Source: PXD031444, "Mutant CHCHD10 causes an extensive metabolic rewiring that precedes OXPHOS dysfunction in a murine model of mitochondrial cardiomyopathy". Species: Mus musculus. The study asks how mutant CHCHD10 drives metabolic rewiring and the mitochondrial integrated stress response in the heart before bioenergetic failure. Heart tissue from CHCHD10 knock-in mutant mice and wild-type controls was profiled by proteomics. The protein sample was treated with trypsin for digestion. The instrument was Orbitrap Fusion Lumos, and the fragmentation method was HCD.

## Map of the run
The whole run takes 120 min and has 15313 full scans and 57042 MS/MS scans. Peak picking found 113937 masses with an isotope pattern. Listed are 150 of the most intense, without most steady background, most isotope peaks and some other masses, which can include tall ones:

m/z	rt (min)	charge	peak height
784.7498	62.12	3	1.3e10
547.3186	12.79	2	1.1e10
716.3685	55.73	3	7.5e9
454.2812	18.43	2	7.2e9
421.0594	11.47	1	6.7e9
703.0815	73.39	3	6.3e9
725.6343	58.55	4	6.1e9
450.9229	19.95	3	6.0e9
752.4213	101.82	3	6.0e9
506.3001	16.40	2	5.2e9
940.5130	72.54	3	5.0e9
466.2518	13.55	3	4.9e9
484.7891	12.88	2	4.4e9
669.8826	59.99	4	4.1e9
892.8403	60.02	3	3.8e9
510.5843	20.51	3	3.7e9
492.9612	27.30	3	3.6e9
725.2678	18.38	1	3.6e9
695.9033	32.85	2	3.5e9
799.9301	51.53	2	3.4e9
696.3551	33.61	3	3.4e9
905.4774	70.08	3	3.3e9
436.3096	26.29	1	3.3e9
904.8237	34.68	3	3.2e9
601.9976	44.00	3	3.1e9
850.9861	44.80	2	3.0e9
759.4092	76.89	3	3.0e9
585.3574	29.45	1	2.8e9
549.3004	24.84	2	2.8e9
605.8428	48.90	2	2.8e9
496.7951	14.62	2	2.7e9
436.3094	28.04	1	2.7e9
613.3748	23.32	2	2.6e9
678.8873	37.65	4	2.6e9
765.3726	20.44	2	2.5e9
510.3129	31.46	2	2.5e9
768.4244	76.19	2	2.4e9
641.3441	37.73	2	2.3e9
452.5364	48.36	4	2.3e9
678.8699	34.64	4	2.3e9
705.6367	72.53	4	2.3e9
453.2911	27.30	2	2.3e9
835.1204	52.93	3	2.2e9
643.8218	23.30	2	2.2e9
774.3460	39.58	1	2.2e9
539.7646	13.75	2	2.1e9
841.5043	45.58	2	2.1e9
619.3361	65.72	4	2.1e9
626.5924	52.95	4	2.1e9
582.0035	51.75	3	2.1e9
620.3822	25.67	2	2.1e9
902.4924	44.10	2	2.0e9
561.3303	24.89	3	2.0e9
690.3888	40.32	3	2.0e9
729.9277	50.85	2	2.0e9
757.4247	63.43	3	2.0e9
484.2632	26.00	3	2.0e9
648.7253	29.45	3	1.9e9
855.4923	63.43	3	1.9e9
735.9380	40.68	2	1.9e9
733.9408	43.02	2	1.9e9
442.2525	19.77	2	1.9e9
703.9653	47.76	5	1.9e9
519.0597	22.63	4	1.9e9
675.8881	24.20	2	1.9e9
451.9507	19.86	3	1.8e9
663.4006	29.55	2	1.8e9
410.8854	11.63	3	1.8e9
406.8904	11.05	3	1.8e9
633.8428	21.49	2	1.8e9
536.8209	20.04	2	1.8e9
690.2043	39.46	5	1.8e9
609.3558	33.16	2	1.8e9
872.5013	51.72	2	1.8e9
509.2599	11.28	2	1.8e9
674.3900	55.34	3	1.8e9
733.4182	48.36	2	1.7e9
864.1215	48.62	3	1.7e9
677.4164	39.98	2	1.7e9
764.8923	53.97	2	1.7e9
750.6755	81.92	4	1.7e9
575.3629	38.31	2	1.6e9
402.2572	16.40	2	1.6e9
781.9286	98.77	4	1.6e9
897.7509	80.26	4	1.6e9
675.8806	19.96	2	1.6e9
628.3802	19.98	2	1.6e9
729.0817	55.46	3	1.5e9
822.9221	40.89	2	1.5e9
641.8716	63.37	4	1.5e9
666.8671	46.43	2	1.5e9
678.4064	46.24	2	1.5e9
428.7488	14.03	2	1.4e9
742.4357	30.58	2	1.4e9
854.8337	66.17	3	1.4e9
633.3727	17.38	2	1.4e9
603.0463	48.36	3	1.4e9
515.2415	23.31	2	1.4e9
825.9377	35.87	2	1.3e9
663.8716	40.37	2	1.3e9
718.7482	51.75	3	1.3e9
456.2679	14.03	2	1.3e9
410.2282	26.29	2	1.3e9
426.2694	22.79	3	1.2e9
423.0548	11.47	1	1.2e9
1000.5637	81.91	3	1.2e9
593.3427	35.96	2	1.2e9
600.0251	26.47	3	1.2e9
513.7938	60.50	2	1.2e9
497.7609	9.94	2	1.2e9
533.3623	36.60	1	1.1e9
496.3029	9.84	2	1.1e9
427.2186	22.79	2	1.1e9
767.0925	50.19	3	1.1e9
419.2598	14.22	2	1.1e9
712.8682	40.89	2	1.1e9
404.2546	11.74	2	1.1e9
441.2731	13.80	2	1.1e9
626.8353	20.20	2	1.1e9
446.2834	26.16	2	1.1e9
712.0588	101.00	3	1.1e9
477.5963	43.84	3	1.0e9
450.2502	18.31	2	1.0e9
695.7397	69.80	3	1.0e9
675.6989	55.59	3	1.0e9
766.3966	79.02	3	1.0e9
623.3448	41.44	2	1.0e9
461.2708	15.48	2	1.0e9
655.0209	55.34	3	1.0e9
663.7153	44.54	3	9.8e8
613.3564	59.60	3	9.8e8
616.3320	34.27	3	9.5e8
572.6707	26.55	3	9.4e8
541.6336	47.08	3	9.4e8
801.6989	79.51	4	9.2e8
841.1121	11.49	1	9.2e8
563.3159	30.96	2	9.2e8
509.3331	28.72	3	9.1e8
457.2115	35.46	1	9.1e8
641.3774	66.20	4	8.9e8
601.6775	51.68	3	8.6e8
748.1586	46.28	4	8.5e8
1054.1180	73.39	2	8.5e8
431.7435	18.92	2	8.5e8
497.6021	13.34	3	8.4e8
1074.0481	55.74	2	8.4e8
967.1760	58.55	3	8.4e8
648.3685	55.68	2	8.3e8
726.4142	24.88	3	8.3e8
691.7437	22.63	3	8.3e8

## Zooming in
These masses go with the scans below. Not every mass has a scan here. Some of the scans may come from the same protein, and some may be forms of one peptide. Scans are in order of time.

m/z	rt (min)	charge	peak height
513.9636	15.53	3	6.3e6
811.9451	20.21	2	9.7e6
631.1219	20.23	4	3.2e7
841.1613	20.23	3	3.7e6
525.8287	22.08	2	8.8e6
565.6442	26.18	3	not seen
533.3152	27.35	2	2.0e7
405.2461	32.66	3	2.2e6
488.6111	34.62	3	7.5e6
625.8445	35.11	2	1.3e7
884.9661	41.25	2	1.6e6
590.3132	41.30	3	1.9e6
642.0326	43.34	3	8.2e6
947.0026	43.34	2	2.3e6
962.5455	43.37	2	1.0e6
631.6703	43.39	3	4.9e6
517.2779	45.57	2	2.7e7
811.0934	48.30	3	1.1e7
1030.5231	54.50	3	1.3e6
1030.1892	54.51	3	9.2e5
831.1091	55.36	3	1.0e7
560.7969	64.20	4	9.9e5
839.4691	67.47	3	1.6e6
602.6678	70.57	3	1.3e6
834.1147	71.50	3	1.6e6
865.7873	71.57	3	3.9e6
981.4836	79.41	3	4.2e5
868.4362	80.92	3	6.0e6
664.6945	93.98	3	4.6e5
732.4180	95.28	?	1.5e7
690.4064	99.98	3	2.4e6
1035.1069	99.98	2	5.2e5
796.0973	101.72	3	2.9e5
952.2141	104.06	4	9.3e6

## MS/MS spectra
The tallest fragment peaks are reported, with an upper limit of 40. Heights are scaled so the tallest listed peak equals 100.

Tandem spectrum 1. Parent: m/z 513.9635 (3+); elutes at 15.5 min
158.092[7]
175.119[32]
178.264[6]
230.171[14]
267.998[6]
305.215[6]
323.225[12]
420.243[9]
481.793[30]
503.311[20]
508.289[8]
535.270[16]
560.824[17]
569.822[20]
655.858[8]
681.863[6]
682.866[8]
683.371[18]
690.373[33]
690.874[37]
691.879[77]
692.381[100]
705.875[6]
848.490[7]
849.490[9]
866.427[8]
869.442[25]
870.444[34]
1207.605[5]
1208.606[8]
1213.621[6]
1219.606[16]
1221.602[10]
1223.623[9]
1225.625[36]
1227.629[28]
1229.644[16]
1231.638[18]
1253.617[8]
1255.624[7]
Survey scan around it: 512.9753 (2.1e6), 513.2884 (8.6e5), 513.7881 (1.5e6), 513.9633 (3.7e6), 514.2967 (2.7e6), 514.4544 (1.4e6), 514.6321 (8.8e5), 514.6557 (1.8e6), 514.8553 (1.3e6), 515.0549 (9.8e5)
Annotated peaks:
mz,ion
175.119,y(1)
503.311,y(6) 2+
560.824,y(7) 2+
420.243,b(1)
535.270,b(2)
569.822,b(5) 2+
158.092,y(1)-NH3
508.289,parent-NH3 3+
305.215,tag ion
Rank 1: (tmtpro)-DDK(tmtpro)GNLNR, 0.99
Protein: Vacuolar protein sorting-associated protein 28 homolog (Vps28, Q9D1C8)

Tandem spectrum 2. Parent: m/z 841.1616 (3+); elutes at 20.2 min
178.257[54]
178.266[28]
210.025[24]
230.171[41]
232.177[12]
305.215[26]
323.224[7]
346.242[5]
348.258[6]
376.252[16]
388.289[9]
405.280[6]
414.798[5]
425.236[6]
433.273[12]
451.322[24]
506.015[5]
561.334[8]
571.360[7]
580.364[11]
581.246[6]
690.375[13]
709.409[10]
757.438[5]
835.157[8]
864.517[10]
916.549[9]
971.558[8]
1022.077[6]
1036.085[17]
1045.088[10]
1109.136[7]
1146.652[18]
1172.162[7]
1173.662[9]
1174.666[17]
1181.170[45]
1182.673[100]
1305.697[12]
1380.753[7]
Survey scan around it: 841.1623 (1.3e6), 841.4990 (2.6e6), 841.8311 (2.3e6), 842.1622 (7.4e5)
Annotated peaks:
mz,ion
451.322,y(1)
580.364,y(2)
709.409,y(3)
571.360,y(4) 2+
916.549,y(7) 2+
1045.088,y(9) 2+
433.273,b(1)
561.334,b(2)
690.375,b(3)
1380.753,b(6)
971.558,b(8) 2+
1036.085,b(9) 2+
405.280,a(1)
835.157,parent-H2O 3+
305.215,tag ion
Rank 1: (tmtpro)-QQEK(tmtpro)EEK(tmtpro)EEK(tmtpro), 0.99
Protein: Proteasome activator complex subunit 1 (Psme1, P97371)

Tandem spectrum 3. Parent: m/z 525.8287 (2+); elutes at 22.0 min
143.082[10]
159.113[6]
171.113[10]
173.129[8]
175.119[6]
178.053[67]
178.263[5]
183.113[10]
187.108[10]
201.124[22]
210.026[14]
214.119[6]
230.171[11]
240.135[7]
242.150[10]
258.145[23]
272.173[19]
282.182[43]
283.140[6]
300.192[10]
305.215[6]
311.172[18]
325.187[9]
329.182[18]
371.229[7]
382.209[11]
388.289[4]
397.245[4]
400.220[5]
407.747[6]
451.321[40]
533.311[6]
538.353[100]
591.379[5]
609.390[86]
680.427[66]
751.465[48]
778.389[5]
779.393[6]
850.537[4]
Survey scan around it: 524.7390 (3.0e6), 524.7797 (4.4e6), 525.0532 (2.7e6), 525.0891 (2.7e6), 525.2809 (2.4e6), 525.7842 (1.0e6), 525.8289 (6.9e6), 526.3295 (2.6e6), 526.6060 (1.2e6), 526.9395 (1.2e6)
Annotated peaks:
mz,ion
451.321,y(1)
538.353,y(2)
609.390,y(3)
680.427,y(4)
751.465,y(5)
850.537,y(6)
201.124,b(2)
300.192,b(3)
371.229,b(4)
591.379,y(3)-H2O
183.113,b(2)-H2O
282.182,b(3)-H2O
173.129,a(2)
143.082,int. AA
159.113,int. SV-CO
171.113,int. VA
187.108,int. SV
214.119,int. AAA
240.135,int. SVA-H2O
242.150,int. VAA
258.145,int. SVA
329.182,int. SVAA
305.215,tag ion
Rank 1: ISVAAASK(tmtpro), 0.99
Protein: Proteasome subunit beta type-5 (Psmb5, O55234)

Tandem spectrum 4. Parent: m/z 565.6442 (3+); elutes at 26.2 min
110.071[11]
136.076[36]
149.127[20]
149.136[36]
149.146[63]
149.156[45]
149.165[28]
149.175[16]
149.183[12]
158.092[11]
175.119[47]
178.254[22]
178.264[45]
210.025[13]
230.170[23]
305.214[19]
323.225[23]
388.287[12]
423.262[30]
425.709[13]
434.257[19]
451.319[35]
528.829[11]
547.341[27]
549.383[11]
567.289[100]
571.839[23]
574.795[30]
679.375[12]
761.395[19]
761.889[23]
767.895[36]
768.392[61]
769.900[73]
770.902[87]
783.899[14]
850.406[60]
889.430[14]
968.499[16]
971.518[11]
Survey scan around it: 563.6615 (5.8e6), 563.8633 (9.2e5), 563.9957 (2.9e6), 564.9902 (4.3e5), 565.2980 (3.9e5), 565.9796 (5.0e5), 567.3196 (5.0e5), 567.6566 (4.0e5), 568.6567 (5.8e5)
Annotated peaks:
mz,ion
175.119,y(1)
567.289,y(5)
850.406,y(8)
425.709,y(8) 2+
574.795,y(11) 2+
547.341,b(2)
423.262,b(5) 2+
679.375,b(11) 2+
158.092,y(1)-NH3
136.076,imm. Y
305.214,tag ion
Rank 1: (tmtpro)-LEAARPADAGTYR, 0.90
Protein: Immunoglobulin superfamily member 8 (Igsf8, Q8R366)

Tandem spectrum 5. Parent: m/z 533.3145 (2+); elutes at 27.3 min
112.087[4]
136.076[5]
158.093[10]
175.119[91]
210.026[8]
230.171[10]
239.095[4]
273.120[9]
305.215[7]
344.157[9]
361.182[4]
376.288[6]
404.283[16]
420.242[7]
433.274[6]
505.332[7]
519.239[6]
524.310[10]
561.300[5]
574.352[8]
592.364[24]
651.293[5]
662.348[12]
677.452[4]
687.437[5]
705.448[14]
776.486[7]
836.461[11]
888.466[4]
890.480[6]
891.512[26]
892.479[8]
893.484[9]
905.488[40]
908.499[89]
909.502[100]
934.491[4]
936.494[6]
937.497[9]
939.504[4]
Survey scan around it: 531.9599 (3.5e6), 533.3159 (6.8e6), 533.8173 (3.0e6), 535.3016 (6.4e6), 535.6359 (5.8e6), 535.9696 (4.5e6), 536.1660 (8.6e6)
Annotated peaks:
mz,ion
175.119,y(1)
361.182,y(3)
561.300,y(5)
662.348,y(6)
404.283,b(1)
505.332,b(2)
592.364,b(3)
705.448,b(4)
776.486,b(5)
891.512,b(6)
158.093,y(1)-NH3
273.120,y(2)-NH3
344.157,y(3)-NH3
574.352,b(3)-H2O
687.437,b(4)-H2O
376.288,a(1)
677.452,a(4)
524.310,parent-H2O 2+
112.087,imm. R-NH3
305.215,tag ion
Rank 1: (tmtpro)-VTSIADR, 0.99
Protein: Ribose-phosphate pyrophosphokinase 1 (Prps1, Q9D7G0) (or a close relative)

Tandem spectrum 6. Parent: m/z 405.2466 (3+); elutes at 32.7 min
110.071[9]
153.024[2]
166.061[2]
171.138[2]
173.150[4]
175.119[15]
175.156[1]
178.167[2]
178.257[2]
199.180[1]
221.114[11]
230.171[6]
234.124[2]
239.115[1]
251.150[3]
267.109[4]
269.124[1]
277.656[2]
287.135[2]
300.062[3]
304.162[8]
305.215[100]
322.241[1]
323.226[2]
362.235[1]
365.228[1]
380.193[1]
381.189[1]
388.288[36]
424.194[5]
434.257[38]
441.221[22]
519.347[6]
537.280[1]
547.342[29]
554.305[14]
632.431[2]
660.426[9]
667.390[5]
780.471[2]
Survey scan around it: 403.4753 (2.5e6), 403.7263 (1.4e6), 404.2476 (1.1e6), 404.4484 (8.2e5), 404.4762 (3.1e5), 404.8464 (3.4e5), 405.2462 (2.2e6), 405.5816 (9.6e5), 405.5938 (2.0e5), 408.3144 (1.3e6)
Annotated peaks:
mz,ion
175.119,y(1)
304.162,y(2)
441.221,y(3)
221.114,y(3) 2+
554.305,y(4)
277.656,y(4) 2+
667.390,y(5)
780.471,y(6)
434.257,b(1)
547.342,b(2)
660.426,b(3)
287.135,y(2)-NH3
424.194,y(3)-NH3
537.280,y(4)-NH3
519.347,a(2)
632.431,a(3)
239.115,int. HE-CO
251.150,int. IH
267.109,int. HE
380.193,int. IHE
110.071,imm. H
305.215,tag ion
Rank 1: (tmtpro)-ELLIHER, 0.99
Protein: Ubiquitin thioesterase otulin (Otulin, Q3UCV8)

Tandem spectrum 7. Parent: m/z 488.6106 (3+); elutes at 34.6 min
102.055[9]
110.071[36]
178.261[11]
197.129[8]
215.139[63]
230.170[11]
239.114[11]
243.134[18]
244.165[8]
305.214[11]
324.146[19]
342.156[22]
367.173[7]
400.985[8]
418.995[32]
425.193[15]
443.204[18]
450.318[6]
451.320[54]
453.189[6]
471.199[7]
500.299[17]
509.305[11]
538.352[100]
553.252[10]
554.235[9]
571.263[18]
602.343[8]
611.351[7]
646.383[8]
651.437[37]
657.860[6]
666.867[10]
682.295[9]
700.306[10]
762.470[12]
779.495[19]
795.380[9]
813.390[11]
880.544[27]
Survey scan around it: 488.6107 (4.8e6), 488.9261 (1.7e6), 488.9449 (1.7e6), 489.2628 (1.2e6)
Annotated peaks:
mz,ion
451.320,y(1)
538.352,y(2)
651.437,y(3)
779.495,y(4)
880.544,y(5)
509.305,y(6) 2+
611.351,y(8) 2+
243.134,b(2)
813.390,b(7)
762.470,y(4)-NH3
500.299,y(6)-H2O 2+
602.343,y(8)-H2O 2+
666.867,y(9)-H2O 2+
795.380,b(7)-H2O
215.139,a(2)
239.114,int. HT
342.156,int. GFH
367.173,int. HTQ
443.204,int. GFHT
471.199,int. EGFH
102.055,imm. E
110.071,imm. H
305.214,tag ion
Rank 1: LEGFHTQISK(tmtpro), 0.99
Protein: Proteasome activator complex subunit 1 (Psme1, P97371)

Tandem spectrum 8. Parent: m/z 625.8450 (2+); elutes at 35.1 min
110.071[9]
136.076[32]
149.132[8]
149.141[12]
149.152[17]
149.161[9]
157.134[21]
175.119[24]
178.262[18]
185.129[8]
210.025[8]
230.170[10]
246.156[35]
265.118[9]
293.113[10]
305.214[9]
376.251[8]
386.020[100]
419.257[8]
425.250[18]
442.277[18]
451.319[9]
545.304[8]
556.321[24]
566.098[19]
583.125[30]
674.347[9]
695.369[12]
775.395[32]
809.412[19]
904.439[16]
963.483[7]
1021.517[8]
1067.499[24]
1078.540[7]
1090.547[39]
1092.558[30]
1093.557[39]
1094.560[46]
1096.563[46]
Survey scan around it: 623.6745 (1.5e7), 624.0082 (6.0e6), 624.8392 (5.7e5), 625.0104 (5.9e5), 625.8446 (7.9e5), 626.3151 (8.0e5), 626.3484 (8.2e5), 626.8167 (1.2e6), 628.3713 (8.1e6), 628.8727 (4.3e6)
Annotated peaks:
mz,ion
175.119,y(1)
442.277,y(4)
556.321,y(5)
419.257,b(1)
695.369,b(3)
809.412,b(4)
963.483,b(6)
425.250,y(4)-NH3
305.214,tag ion
Rank 1: (tmtpro)-NFENPGLR, 0.99
Protein: Small integral membrane protein 8 (Smim8, Q9CQQ0)

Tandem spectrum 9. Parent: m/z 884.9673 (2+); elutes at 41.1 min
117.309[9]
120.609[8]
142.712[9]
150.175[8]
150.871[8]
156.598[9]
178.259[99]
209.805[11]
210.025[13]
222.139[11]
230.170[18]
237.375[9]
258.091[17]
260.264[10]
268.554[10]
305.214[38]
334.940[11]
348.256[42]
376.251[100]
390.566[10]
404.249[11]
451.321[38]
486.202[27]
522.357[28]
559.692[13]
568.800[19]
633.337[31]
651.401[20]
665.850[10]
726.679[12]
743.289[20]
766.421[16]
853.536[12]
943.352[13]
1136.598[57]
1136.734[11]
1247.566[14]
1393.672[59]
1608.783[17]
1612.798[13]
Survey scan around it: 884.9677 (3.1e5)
Annotated peaks:
mz,ion
451.321,y(1)
522.357,y(2)
651.401,y(3)
766.421,y(4)
1136.598,y(7)
568.800,y(7) 2+
1393.672,y(9)
376.251,b(1)
633.337,b(3)
1247.566,b(8)
348.256,a(1)
258.091,int. PC(cam)
486.202,int. PLC(cam)D
743.289,int. PC(cam)PLC(cam)D
305.214,tag ion
Rank 1: (tmtpro)-APC(cam)PLC(cam)DEAK(tmtpro), 0.99
Protein: Glutaredoxin-like protein C5orf63 homolog (Q9CWB7)

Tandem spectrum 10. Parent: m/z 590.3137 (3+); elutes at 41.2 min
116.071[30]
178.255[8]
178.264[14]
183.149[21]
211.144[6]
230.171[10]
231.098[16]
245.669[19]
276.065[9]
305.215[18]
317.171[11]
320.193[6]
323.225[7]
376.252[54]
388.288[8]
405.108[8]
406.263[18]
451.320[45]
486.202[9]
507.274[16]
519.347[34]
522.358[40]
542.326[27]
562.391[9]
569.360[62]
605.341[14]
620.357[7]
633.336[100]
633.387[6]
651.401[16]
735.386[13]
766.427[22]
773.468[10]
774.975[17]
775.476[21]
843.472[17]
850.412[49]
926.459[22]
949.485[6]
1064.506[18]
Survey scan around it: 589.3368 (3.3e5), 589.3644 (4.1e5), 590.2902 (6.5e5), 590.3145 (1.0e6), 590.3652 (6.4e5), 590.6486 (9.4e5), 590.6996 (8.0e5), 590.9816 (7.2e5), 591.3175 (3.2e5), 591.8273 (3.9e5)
Same neutral mass as scan 9, at another charge and at about the same time. Shared peaks include that scan's b(1), b(3), y(1), y(2), y(3) and y(4).
Annotated peaks:
mz,ion
451.320,y(1)
522.358,y(2)
651.401,y(3)
766.427,y(4)
926.459,y(5)
376.252,b(1)
633.336,b(3)
843.472,b(5)
633.387,y(3)-H2O
605.341,a(3)
405.108,int. C(cam)DE
486.202,int. PLC(cam)D
305.215,tag ion
Rank 1: (tmtpro)-APC(cam)PLC(cam)DEAK(tmtpro), 0.99
Protein: Glutaredoxin-like protein C5orf63 homolog (Q9CWB7)

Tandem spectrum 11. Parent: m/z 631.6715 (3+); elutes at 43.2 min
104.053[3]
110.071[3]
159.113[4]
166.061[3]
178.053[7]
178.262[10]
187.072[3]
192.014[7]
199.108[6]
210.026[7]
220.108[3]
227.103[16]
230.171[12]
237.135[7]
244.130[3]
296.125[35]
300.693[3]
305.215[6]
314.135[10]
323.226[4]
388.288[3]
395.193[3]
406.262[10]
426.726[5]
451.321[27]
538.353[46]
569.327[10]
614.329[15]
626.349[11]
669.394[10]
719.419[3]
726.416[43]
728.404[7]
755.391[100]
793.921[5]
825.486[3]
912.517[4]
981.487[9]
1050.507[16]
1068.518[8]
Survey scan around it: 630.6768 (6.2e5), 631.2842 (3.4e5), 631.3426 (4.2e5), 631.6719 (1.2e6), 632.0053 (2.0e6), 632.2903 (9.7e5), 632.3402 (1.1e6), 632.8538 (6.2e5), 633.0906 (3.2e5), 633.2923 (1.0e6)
Annotated peaks:
mz,ion
451.321,y(1)
538.353,y(2)
669.394,y(3)
726.416,y(4)
825.486,y(5)
912.517,y(6)
406.262,b(1)
569.327,b(2)
626.349,b(3)
755.391,b(4)
981.487,b(6)
1068.518,b(7)
1050.507,b(7)-H2O
187.072,int. GE
199.108,int. EP-CO
227.103,int. EP
244.130,int. SVG
296.125,int. PES-H2O
314.135,int. PES
104.053,imm. M
305.215,tag ion
Rank 1: (tmtpro)-TYGEPESVGMSK(tmtpro), 0.99
Protein: Emerin (Emd, O08579)

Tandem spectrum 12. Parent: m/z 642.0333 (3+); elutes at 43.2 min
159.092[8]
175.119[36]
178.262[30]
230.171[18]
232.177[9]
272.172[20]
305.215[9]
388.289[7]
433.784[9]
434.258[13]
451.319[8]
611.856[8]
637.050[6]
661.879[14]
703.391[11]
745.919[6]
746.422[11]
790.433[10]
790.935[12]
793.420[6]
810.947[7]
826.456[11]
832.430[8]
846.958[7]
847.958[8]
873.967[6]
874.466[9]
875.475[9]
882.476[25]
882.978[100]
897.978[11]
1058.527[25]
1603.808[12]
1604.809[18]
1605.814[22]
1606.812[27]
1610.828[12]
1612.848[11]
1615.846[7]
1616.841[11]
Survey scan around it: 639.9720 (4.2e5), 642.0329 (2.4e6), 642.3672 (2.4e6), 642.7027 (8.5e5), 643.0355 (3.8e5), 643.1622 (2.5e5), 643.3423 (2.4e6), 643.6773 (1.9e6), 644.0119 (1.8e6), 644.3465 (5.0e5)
Annotated peaks:
mz,ion
175.119,y(1)
703.391,y(6)
832.430,y(7)
1058.527,y(9)
745.919,y(10) 2+
434.258,b(1)
433.784,b(2) 2+
661.879,b(6) 2+
790.433,b(8) 2+
159.092,imm. W
305.215,tag ion
746.422,y(10) 2+ isotope
790.935,b(8) 2+ isotope
Rank 1: (tmtpro)-EK(tmtpro)PEETWAAVR, 0.99
Protein: Catenin alpha-3 (Ctnna3, Q65CL1)

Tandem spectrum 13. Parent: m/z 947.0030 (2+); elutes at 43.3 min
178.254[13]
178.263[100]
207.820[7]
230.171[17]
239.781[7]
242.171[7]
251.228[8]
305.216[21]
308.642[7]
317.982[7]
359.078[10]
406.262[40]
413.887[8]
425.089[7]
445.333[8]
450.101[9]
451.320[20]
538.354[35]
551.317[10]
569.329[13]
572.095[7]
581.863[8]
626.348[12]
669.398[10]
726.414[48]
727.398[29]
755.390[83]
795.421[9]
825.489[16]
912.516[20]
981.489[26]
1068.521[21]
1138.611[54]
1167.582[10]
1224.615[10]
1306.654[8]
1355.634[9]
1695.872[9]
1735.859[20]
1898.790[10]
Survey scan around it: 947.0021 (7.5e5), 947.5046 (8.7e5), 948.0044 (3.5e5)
The same neutral mass as scan 11, at another charge and at about the same time. The peaks in common include that scan's b(6), b(7), y(1), y(2), y(3), y(4), y(5) and y(6).
Annotated peaks:
mz,ion
451.320,y(1)
538.354,y(2)
669.398,y(3)
726.414,y(4)
825.489,y(5)
912.516,y(6)
1138.611,y(8)
406.262,b(1)
569.329,b(2)
626.348,b(3)
755.390,b(4)
981.489,b(6)
1068.521,b(7)
1167.582,b(8)
1224.615,b(9)
1355.634,b(10)
1306.654,y(10)-H2O
551.317,b(2)-H2O
727.398,a(4)
305.216,tag ion
Rank 1: (tmtpro)-TYGEPESVGMSK(tmtpro), 0.99
Protein: Emerin (Emd, O08579)

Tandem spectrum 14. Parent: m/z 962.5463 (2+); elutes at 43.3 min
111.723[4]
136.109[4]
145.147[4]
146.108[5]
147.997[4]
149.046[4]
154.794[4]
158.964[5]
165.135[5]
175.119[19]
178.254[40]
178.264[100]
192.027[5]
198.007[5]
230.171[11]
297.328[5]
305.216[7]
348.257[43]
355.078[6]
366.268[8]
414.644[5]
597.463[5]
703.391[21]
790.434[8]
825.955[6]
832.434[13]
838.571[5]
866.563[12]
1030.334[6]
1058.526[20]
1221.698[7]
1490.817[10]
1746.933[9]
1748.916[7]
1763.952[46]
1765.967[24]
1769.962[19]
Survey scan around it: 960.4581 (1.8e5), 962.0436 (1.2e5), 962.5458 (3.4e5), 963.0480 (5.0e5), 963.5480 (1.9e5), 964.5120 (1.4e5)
The same neutral mass as scan 12, in a different charge state and at about the same time. Recurring here: scan 12's b(8) 2+, y(1), y(6), y(7) and y(9).
Annotated peaks:
mz,ion
175.119,y(1)
703.391,y(6)
832.434,y(7)
1058.526,y(9)
1490.817,y(10)
866.563,b(2)
1221.698,b(5)
790.434,b(8) 2+
825.955,b(9) 2+
838.571,a(2)
305.216,tag ion
Rank 1: (tmtpro)-EK(tmtpro)PEETWAAVR, 0.99
Protein: Catenin alpha-3 (Ctnna3, Q65CL1)

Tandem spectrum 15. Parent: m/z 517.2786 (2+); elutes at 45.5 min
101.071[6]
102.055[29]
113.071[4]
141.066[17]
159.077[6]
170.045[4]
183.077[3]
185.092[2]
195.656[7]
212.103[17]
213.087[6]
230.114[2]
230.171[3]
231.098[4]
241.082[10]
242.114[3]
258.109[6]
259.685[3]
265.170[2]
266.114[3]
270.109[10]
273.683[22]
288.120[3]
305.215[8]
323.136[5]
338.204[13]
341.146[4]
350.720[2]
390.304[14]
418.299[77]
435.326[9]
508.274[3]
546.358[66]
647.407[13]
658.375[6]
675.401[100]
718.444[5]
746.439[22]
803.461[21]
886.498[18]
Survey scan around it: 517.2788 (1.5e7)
Annotated peaks: no ion series assigned
Rank 1: none found

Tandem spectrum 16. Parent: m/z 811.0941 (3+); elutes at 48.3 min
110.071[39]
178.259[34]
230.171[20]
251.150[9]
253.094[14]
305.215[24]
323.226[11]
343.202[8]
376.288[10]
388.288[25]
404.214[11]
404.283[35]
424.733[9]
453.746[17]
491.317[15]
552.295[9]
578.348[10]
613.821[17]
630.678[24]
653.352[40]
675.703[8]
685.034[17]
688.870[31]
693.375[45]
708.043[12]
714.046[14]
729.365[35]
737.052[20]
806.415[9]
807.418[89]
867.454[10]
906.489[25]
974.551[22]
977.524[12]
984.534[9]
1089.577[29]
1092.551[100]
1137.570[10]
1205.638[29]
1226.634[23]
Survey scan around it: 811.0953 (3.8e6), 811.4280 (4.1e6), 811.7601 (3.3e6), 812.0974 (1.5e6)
Annotated peaks:
mz,ion
974.551,y(6)
1089.577,y(7)
1226.634,y(8)
613.821,y(8) 2+
404.283,b(1)
491.317,b(2)
578.348,b(3)
693.375,b(4)
807.418,b(5)
906.489,b(6)
977.524,b(7)
1092.551,b(8)
1205.638,b(9)
729.365,b(11) 2+
376.288,a(1)
251.150,int. LH
253.094,int. HD
110.071,imm. H
305.215,tag ion
Rank 1: (tmtpro)-VSSDNVADLHDK(tmtpro)YSSVS, 0.99
Protein: Proteasome subunit beta type-5 (Psmb5, O55234)

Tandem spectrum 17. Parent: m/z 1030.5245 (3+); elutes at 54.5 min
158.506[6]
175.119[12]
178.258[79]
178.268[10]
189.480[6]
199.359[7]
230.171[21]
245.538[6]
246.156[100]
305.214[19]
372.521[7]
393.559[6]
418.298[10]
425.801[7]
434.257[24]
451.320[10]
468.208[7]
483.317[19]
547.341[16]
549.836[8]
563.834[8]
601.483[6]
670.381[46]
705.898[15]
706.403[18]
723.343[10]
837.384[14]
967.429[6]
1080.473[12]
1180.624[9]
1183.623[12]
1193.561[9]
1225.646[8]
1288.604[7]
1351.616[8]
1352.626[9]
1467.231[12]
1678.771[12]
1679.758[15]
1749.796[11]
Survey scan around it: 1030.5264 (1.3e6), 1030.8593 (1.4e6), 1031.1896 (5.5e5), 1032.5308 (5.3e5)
Annotated peaks:
mz,ion
175.119,y(1)
246.156,y(2)
723.343,y(7)
837.384,y(8)
1080.473,y(10)
1193.561,y(11)
1351.616,y(13)
1678.771,y(16)
1749.796,y(17)
418.298,b(1)
425.801,b(2) 2+
483.317,b(3) 2+
670.381,b(6) 2+
705.898,b(7) 2+
1183.623,b(16) 2+
305.214,tag ion
706.403,b(7) 2+ isotope
1352.626,y(13) isotope
Rank 1: (tmtpro)-IK(tmtpro)DC(cam)VDAPTEGTLNENASFGDAR via the M+1 peak, 0.99
Protein: Large neutral amino acids transporter small subunit 3 (Slc43a1, Q8BSM7)

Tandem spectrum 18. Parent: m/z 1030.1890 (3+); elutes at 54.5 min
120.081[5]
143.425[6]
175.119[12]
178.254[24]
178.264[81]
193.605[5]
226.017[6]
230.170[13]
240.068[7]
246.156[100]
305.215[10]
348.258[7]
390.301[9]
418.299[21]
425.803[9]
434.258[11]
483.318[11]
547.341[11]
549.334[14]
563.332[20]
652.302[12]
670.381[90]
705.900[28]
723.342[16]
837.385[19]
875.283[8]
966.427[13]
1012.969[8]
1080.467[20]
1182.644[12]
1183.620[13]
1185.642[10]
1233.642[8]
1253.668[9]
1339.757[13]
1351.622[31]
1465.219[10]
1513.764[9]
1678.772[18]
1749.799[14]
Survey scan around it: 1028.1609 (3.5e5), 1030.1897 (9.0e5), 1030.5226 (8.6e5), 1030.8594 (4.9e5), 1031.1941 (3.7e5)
Annotated peaks:
mz,ion
175.119,y(1)
246.156,y(2)
652.302,y(6)
723.342,y(7)
837.385,y(8)
966.427,y(9)
1080.467,y(10)
1351.622,y(13)
1678.772,y(16)
1749.799,y(17)
418.299,b(1)
425.803,b(2) 2+
483.318,b(3) 2+
563.332,b(4) 2+
1339.757,b(6)
670.381,b(6) 2+
705.900,b(7) 2+
1183.620,b(16) 2+
390.301,a(1)
120.081,imm. F
305.215,tag ion
Rank 1: (tmtpro)-IK(tmtpro)DC(cam)VDAPTEGTLNENASFGDAR, 0.99
Protein: Large neutral amino acids transporter small subunit 3 (Slc43a1, Q8BSM7)

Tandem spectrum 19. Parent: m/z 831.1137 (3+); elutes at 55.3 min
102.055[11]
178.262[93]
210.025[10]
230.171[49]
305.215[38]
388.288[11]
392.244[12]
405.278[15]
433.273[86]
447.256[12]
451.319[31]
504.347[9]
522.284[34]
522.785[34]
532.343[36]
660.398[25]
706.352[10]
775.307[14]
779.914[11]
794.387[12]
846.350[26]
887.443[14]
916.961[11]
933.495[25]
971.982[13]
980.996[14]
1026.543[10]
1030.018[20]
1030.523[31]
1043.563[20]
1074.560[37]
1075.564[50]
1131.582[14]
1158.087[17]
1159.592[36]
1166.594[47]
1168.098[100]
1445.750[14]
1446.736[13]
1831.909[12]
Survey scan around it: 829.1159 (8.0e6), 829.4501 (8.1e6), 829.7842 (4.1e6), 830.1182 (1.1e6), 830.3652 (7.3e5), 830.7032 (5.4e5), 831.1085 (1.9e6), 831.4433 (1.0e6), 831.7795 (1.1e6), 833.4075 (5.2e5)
Annotated peaks:
mz,ion
451.319,y(1)
1043.563,y(5)
522.284,y(5) 2+
1445.750,y(9)
779.914,y(10) 2+
1831.909,y(13)
1030.018,y(15) 2+
433.273,b(1)
532.343,b(2)
660.398,b(3)
933.495,b(6)
1026.543,y(5)-NH3
971.982,y(14)-NH3 2+
405.278,a(1)
504.347,a(2)
102.055,imm. E
305.215,tag ion
522.785,y(5) 2+ isotope
1030.523,y(15) 2+ isotope
Rank 1: (tmtpro)-QVQGSEISSIDEFC(cam)RK(tmtpro), 0.90
Protein: Vacuolar protein sorting-associated protein 28 homolog (Vps28, Q9D1C8)

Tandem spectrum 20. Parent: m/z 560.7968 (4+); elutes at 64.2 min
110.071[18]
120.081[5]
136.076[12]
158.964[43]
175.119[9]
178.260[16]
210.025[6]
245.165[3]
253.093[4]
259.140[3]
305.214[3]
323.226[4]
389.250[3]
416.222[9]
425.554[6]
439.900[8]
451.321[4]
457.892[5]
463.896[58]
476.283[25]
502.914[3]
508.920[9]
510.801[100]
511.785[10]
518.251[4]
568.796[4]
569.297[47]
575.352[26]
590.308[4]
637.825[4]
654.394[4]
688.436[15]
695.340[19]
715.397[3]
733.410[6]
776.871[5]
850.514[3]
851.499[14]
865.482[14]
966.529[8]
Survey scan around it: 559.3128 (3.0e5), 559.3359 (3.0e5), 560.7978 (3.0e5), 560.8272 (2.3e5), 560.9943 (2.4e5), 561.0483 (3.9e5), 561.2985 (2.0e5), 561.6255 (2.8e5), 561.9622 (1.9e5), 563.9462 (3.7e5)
Annotated peaks:
mz,ion
175.119,y(1)
389.250,y(3)
476.283,y(4)
575.352,y(5)
688.436,y(6)
851.499,y(7)
966.529,y(8)
511.785,b(6) 2+
569.297,b(7) 2+
637.825,b(8) 2+
425.554,b(8) 3+
695.340,b(9) 2+
463.896,b(9) 3+
776.871,b(10) 2+
518.251,b(10) 3+
259.140,y(2)-NH3
253.093,int. DH
110.071,imm. H
120.081,imm. F
136.076,imm. Y
305.214,tag ion
Rank 1: (tmtpro)-DRFAIDDHDYLVSLTR, 0.99
Protein: Phosphatidylinositol 5-phosphate 4-kinase type-2 gamma (Pip4k2c, Q91XU3)

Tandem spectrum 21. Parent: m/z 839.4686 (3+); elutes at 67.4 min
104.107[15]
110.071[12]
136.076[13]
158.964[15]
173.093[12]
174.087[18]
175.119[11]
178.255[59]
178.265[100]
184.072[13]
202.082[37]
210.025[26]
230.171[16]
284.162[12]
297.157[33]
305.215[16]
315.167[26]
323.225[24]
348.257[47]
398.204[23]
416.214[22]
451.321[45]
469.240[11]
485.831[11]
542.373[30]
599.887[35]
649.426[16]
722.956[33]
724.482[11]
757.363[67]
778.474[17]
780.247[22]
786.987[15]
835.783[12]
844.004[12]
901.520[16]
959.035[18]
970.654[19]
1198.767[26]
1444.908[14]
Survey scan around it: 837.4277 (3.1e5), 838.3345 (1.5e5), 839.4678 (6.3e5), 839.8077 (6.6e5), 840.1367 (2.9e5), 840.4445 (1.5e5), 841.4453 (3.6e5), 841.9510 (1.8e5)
Annotated peaks:
mz,ion
451.321,y(1)
970.654,y(3)
485.831,y(3) 2+
542.373,y(4) 2+
1198.767,y(5)
599.887,y(5) 2+
649.426,y(6) 2+
1444.908,y(7)
722.956,y(7) 2+
786.987,y(8) 2+
844.004,y(9) 2+
901.520,y(10) 2+
959.035,y(11) 2+
202.082,b(2)
315.167,b(3)
416.214,b(4)
778.474,y(8)-NH3 2+
184.072,b(2)-H2O
297.157,b(3)-H2O
398.204,b(4)-H2O
469.240,b(5)-H2O
174.087,a(2)
173.093,int. TA
305.215,tag ion
Rank 1: NSLTALDDNQFVDISK(tmtpro)K(tmtpro), 0.99
Protein: Catenin alpha-3 (Ctnna3, Q65CL1)

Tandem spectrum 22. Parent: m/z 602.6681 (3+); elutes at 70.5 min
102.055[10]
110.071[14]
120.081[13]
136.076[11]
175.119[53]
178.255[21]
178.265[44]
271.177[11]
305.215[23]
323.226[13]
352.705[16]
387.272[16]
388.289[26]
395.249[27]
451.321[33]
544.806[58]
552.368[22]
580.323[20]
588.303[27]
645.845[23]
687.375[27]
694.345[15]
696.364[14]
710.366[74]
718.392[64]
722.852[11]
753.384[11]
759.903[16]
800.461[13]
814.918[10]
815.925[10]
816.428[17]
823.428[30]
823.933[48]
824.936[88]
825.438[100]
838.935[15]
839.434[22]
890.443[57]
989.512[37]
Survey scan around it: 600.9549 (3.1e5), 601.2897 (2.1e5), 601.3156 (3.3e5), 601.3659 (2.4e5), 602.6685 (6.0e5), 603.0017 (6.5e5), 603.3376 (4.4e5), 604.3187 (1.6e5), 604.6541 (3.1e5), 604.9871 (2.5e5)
Annotated peaks:
mz,ion
175.119,y(1)
387.272,y(3)
718.392,y(6)
890.443,y(8)
989.512,y(9)
352.705,b(3) 2+
544.806,b(7) 2+
580.323,b(8) 2+
645.845,b(9) 2+
710.366,b(10) 2+
759.903,b(11) 2+
271.177,y(2)-NH3
687.375,b(3)-NH3
800.461,b(4)-NH3
102.055,imm. E
305.215,tag ion
Rank 1: (tmtpro)-RENIVGDAMEVLR, 0.99
Protein: Probable E3 ubiquitin-protein ligase HERC4 (Herc4, Q6PAV2)

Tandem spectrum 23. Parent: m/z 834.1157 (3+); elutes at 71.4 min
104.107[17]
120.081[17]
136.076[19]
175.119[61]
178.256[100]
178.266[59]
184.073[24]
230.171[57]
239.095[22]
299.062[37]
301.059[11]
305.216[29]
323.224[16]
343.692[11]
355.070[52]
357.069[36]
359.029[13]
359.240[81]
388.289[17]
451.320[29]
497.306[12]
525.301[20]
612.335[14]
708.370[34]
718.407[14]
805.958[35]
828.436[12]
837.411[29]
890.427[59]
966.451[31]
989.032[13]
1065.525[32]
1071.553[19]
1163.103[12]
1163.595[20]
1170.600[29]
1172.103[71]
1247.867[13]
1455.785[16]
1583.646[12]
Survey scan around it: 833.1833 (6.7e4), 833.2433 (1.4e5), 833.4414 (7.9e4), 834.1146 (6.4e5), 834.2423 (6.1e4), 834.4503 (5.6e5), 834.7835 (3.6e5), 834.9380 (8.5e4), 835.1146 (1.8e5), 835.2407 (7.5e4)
Annotated peaks:
mz,ion
175.119,y(1)
359.240,y(3)
708.370,y(6)
837.411,y(7)
966.451,y(8)
1065.525,y(9)
805.958,y(11) 2+
525.301,b(2)
612.335,b(3)
890.427,b(5)
718.407,b(7) 2+
1071.553,b(13) 2+
1163.595,b(15) 2+
497.306,a(2)
828.436,parent-NH3 3+
136.076,imm. Y
305.216,tag ion
Rank 1: (tmtpro)-GYSYDLK(tmtpro)VEEAYDLAR, 0.99
Protein: Proteasome subunit beta type-5 (Psmb5, O55234)

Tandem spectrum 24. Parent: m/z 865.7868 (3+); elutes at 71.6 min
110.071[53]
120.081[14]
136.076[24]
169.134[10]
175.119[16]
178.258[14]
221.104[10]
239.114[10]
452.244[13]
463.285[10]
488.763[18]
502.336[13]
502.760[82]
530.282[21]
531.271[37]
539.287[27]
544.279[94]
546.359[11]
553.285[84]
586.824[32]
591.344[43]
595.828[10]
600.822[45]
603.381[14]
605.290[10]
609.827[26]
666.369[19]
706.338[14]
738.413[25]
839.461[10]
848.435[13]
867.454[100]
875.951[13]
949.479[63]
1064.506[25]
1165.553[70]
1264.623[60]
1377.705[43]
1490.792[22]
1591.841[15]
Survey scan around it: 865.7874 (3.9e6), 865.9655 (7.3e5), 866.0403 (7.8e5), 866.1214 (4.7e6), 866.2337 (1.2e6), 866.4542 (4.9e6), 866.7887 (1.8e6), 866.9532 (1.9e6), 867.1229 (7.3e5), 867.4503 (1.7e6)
Annotated peaks:
mz,ion
175.119,y(1)
502.336,y(4)
848.435,y(7)
949.479,y(8)
1064.506,y(9)
1165.553,y(10)
1264.623,y(11)
1377.705,y(12)
1490.792,y(13)
1591.841,y(14)
463.285,b(2)
591.344,b(3)
738.413,b(4)
867.454,b(5)
502.760,b(6) 2+
553.285,b(7) 2+
609.827,b(8) 2+
666.369,b(9) 2+
544.279,b(7)-H2O 2+
600.822,b(8)-H2O 2+
839.461,a(5)
221.104,int. HT-H2O
239.114,int. HT
110.071,imm. H
120.081,imm. F
Rank 1: (tmtpro)-SAQFEHTLLVTDTGC(cam)EILTR, 0.99
Protein: Methionine aminopeptidase 1 (Metap1, Q8BP48)

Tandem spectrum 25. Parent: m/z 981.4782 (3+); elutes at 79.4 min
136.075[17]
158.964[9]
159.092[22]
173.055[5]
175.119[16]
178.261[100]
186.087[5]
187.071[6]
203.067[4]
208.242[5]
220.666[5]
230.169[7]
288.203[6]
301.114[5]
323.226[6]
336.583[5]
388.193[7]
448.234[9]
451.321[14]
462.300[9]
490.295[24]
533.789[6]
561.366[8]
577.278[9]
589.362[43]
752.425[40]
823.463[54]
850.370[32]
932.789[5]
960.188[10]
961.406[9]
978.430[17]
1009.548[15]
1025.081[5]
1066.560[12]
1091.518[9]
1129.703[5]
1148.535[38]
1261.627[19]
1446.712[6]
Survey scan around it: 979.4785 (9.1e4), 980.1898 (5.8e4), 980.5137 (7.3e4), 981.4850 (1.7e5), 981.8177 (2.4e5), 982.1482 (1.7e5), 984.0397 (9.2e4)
Annotated peaks:
mz,ion
175.119,y(1)
288.203,y(2)
448.234,y(3)
577.278,y(4)
850.370,y(7)
978.430,y(8)
1091.518,y(9)
1148.535,y(10)
1261.627,y(11)
1446.712,y(13)
490.295,b(2)
589.362,b(3)
752.425,b(4)
823.463,b(5)
1009.548,b(6)
1066.560,b(7)
961.406,y(8)-NH3
462.300,a(2)
561.366,a(3)
173.055,int. DG
186.087,int. GQ
203.067,int. DS
301.114,int. DGQ
136.075,imm. Y
159.092,imm. W
Rank 1: (tmtpro)-GQVYAWGLDSDGQLGLQGSEEC(cam)IR, 0.99
Protein: Probable E3 ubiquitin-protein ligase HERC4 (Herc4, Q6PAV2)

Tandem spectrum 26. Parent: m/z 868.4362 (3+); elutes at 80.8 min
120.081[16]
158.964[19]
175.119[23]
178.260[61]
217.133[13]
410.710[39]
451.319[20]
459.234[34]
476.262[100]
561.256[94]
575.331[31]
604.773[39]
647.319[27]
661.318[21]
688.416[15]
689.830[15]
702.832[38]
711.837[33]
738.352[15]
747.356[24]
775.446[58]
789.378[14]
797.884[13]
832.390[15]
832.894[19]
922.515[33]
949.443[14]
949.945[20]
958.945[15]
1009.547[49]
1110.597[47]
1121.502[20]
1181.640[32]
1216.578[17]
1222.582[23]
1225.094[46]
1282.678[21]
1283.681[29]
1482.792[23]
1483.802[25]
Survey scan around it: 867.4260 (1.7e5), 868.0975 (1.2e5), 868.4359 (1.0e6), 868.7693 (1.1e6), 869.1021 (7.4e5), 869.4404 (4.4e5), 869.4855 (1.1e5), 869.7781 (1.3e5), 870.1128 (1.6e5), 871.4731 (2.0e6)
Annotated peaks:
mz,ion
175.119,y(1)
476.262,y(4)
575.331,y(5)
688.416,y(6)
775.446,y(7)
922.515,y(8)
1009.547,y(9)
1110.597,y(10)
1181.640,y(11)
1282.678,y(12)
1482.792,y(14)
410.710,b(4) 2+
1121.502,b(7)
561.256,b(7) 2+
604.773,b(8) 2+
661.318,b(9) 2+
711.837,b(10) 2+
747.356,b(11) 2+
797.884,b(12) 2+
459.234,y(4)-NH3
702.832,b(10)-H2O 2+
738.352,b(11)-H2O 2+
832.390,b(13)-H2O 2+
949.443,b(15)-H2O 2+
120.081,imm. F
832.894,b(13)-H2O 2+ isotope
949.945,b(15)-H2O 2+ isotope
1283.681,y(12) isotope
1483.802,y(14) isotope
Rank 1: (tmtpro)-ERDDGEDSLTATSFSLVPFGR, 0.99
Protein: Myeloid leukemia factor 1 (Mlf1, Q8JZS2)

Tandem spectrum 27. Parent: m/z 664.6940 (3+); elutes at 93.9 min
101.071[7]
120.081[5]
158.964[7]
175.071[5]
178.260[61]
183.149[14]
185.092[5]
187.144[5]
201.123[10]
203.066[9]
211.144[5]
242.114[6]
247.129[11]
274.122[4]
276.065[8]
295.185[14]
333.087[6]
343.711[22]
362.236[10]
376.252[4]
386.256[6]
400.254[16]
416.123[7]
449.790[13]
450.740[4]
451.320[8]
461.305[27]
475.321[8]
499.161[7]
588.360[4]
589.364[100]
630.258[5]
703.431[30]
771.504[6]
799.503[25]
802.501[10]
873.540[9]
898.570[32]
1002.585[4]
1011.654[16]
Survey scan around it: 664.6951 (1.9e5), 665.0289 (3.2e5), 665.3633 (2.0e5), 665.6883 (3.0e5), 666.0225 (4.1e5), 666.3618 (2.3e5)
Annotated peaks:
mz,ion
247.129,y(2)
362.236,b(1)
461.305,b(2)
589.364,b(3)
799.503,b(5)
898.570,b(6)
1011.654,b(7)
771.504,a(5)
333.087,int. C(cam)DG
101.071,imm. Q
Rank 1: (tmtpro)-GVQPLVIC(cam)DGTTLSDL, 0.90
Protein: Bombesin receptor-activated protein C6orf89 homolog (Q99KU6)

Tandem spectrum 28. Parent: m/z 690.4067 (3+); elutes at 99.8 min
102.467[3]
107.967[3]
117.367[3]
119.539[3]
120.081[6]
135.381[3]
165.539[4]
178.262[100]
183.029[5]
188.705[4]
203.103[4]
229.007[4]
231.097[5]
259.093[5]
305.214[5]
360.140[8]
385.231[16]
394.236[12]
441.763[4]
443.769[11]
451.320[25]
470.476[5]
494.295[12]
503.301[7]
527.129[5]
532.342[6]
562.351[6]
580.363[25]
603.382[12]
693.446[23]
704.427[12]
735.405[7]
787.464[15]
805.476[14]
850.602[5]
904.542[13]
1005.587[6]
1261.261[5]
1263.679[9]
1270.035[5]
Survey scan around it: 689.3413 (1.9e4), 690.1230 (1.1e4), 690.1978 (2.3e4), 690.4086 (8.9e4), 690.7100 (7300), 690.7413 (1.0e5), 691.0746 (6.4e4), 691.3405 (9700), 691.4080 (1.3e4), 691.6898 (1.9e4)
Annotated peaks:
mz,ion
451.320,y(1)
580.363,y(2)
693.446,y(3)
532.342,b(2)
603.382,b(3)
704.427,b(4)
805.476,b(5)
904.542,b(6)
1005.587,b(7)
1263.679,b(9)
562.351,y(2)-H2O
787.464,b(5)-H2O
360.140,int. TEE
305.214,tag ion
Rank 1: (tmtpro)-NLATTVTEEILEK(tmtpro), 0.99
Protein: Heterogeneous nuclear ribonucleoprotein Q (Hnrnpr, Q8VHM5)

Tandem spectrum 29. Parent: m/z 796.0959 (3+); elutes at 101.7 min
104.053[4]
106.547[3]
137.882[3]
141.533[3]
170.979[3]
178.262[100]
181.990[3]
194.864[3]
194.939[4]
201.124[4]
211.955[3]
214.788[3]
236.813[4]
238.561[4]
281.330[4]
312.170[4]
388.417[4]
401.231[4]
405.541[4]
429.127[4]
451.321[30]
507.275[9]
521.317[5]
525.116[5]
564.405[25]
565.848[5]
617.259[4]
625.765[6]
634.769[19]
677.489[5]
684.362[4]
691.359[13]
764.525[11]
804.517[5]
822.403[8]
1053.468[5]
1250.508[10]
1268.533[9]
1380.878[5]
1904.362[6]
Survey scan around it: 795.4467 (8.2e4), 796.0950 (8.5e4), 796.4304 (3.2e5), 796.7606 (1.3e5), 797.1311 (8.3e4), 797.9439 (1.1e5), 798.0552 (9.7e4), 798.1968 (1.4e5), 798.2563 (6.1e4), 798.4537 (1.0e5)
Annotated peaks:
mz,ion
451.321,y(1)
564.405,y(2)
677.489,y(3)
764.525,y(4)
507.275,b(2)
691.359,b(4)
822.403,b(5)
1268.533,b(9)
1250.508,b(9)-H2O
104.053,imm. M
Rank 1: (tmtpro)-DSPSMDDDTLLQSLLK(tmtpro), 0.99
Protein: Receptor-type tyrosine-protein phosphatase N2 (Ptprn2, P80560)

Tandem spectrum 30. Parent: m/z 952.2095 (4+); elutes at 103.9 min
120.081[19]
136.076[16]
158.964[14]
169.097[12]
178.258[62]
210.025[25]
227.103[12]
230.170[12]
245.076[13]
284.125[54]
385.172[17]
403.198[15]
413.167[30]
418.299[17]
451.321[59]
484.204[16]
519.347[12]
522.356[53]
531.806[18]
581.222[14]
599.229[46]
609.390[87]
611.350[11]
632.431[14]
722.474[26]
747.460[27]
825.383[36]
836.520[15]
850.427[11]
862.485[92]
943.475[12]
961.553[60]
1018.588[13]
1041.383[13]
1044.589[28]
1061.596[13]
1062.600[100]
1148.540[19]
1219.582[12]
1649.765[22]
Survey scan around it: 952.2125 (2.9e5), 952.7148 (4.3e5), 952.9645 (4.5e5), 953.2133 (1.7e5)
Annotated peaks: no ion series assigned
Rank 1: not identified

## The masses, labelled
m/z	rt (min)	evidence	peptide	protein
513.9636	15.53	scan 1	(tmtpro)-DDK(tmtpro)GNLNR	Vps28
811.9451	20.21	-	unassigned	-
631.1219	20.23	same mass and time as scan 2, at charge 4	(tmtpro)-QQEK(tmtpro)EEK(tmtpro)EEK(tmtpro)	Psme1
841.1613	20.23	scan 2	(tmtpro)-QQEK(tmtpro)EEK(tmtpro)EEK(tmtpro)	Psme1
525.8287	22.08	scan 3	ISVAAASK(tmtpro)	Psmb5
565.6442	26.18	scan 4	(tmtpro)-LEAARPADAGTYR	Igsf8
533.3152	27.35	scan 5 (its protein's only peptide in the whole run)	(tmtpro)-VTSIADR	Prps1 (or a close relative) (rests on one peptide)
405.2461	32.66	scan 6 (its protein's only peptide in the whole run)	(tmtpro)-ELLIHER	Otulin (rests on one peptide)
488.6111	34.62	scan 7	LEGFHTQISK(tmtpro)	Psme1
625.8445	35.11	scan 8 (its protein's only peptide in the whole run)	(tmtpro)-NFENPGLR	Smim8 (rests on one peptide)
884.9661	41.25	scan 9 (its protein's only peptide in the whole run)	(tmtpro)-APC(cam)PLC(cam)DEAK(tmtpro)	Glutaredoxin-like protein C5orf63 homolog (Q9CWB7) (rests on one peptide)
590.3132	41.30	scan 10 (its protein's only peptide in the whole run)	(tmtpro)-APC(cam)PLC(cam)DEAK(tmtpro)	Glutaredoxin-like protein C5orf63 homolog (Q9CWB7) (rests on one peptide)
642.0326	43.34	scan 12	(tmtpro)-EK(tmtpro)PEETWAAVR	Ctnna3
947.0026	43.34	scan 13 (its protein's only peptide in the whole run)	(tmtpro)-TYGEPESVGMSK(tmtpro)	Emd (rests on one peptide)
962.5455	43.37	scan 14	(tmtpro)-EK(tmtpro)PEETWAAVR	Ctnna3
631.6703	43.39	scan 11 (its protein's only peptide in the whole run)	(tmtpro)-TYGEPESVGMSK(tmtpro)	Emd (rests on one peptide)
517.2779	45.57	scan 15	unassigned	-
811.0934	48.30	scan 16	(tmtpro)-VSSDNVADLHDK(tmtpro)YSSVS	Psmb5
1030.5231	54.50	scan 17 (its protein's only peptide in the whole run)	(tmtpro)-IK(tmtpro)DC(cam)VDAPTEGTLNENASFGDAR via the M+1 peak	Slc43a1 (rests on one peptide)
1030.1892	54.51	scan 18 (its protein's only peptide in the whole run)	(tmtpro)-IK(tmtpro)DC(cam)VDAPTEGTLNENASFGDAR	Slc43a1 (rests on one peptide)
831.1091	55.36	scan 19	(tmtpro)-QVQGSEISSIDEFC(cam)RK(tmtpro)	Vps28
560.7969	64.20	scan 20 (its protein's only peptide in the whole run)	(tmtpro)-DRFAIDDHDYLVSLTR	Pip4k2c (rests on one peptide)
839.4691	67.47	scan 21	NSLTALDDNQFVDISK(tmtpro)K(tmtpro)	Ctnna3
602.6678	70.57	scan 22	(tmtpro)-RENIVGDAMEVLR	Herc4
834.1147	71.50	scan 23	(tmtpro)-GYSYDLK(tmtpro)VEEAYDLAR	Psmb5
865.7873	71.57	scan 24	(tmtpro)-SAQFEHTLLVTDTGC(cam)EILTR	Metap1
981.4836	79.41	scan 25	(tmtpro)-GQVYAWGLDSDGQLGLQGSEEC(cam)IR	Herc4
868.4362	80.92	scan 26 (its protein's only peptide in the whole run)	(tmtpro)-ERDDGEDSLTATSFSLVPFGR	Mlf1 (rests on one peptide)
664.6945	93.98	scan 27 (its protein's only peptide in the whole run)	(tmtpro)-GVQPLVIC(cam)DGTTLSDL	Bombesin receptor-activated protein C6orf89 homolog (Q99KU6) (rests on one peptide)
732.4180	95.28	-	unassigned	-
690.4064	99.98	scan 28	(tmtpro)-NLATTVTEEILEK(tmtpro)	Hnrnpr
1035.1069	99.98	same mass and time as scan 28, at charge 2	(tmtpro)-NLATTVTEEILEK(tmtpro)	Hnrnpr
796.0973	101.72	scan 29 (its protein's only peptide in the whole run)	(tmtpro)-DSPSMDDDTLLQSLLK(tmtpro)	Ptprn2 (rests on one peptide)
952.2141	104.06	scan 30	unassigned	-

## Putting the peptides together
- Scans 1 and 19: 2 peptides of Vacuolar protein sorting-associated protein 28 homolog (Vps28, Q9D1C8). These scans cover residues 83-98 and 120-127 of its 221 residues.
- Scans 2 and 7: 2 peptides of Proteasome activator complex subunit 1 (Psme1, P97371). These scans cover residues 80-89 and 167-176 of its 249 residues.
- Scans 3, 16 and 23: 3 peptides of Proteasome subunit beta type-5 (Psmb5, O55234). These scans cover residues 133-140, 201-216 and 246-262 of its 264 residues.
- Scans 12, 14 and 21: 2 peptides of Catenin alpha-3 (Ctnna3, Q65CL1). These scans cover residues 596-612 and 862-872 of its 895 residues.
- Scans 22 and 25: 2 peptides of Probable E3 ubiquitin-protein ligase HERC4 (Herc4, Q6PAV2). These scans cover residues 103-126 and 715-727 of its 1057 residues.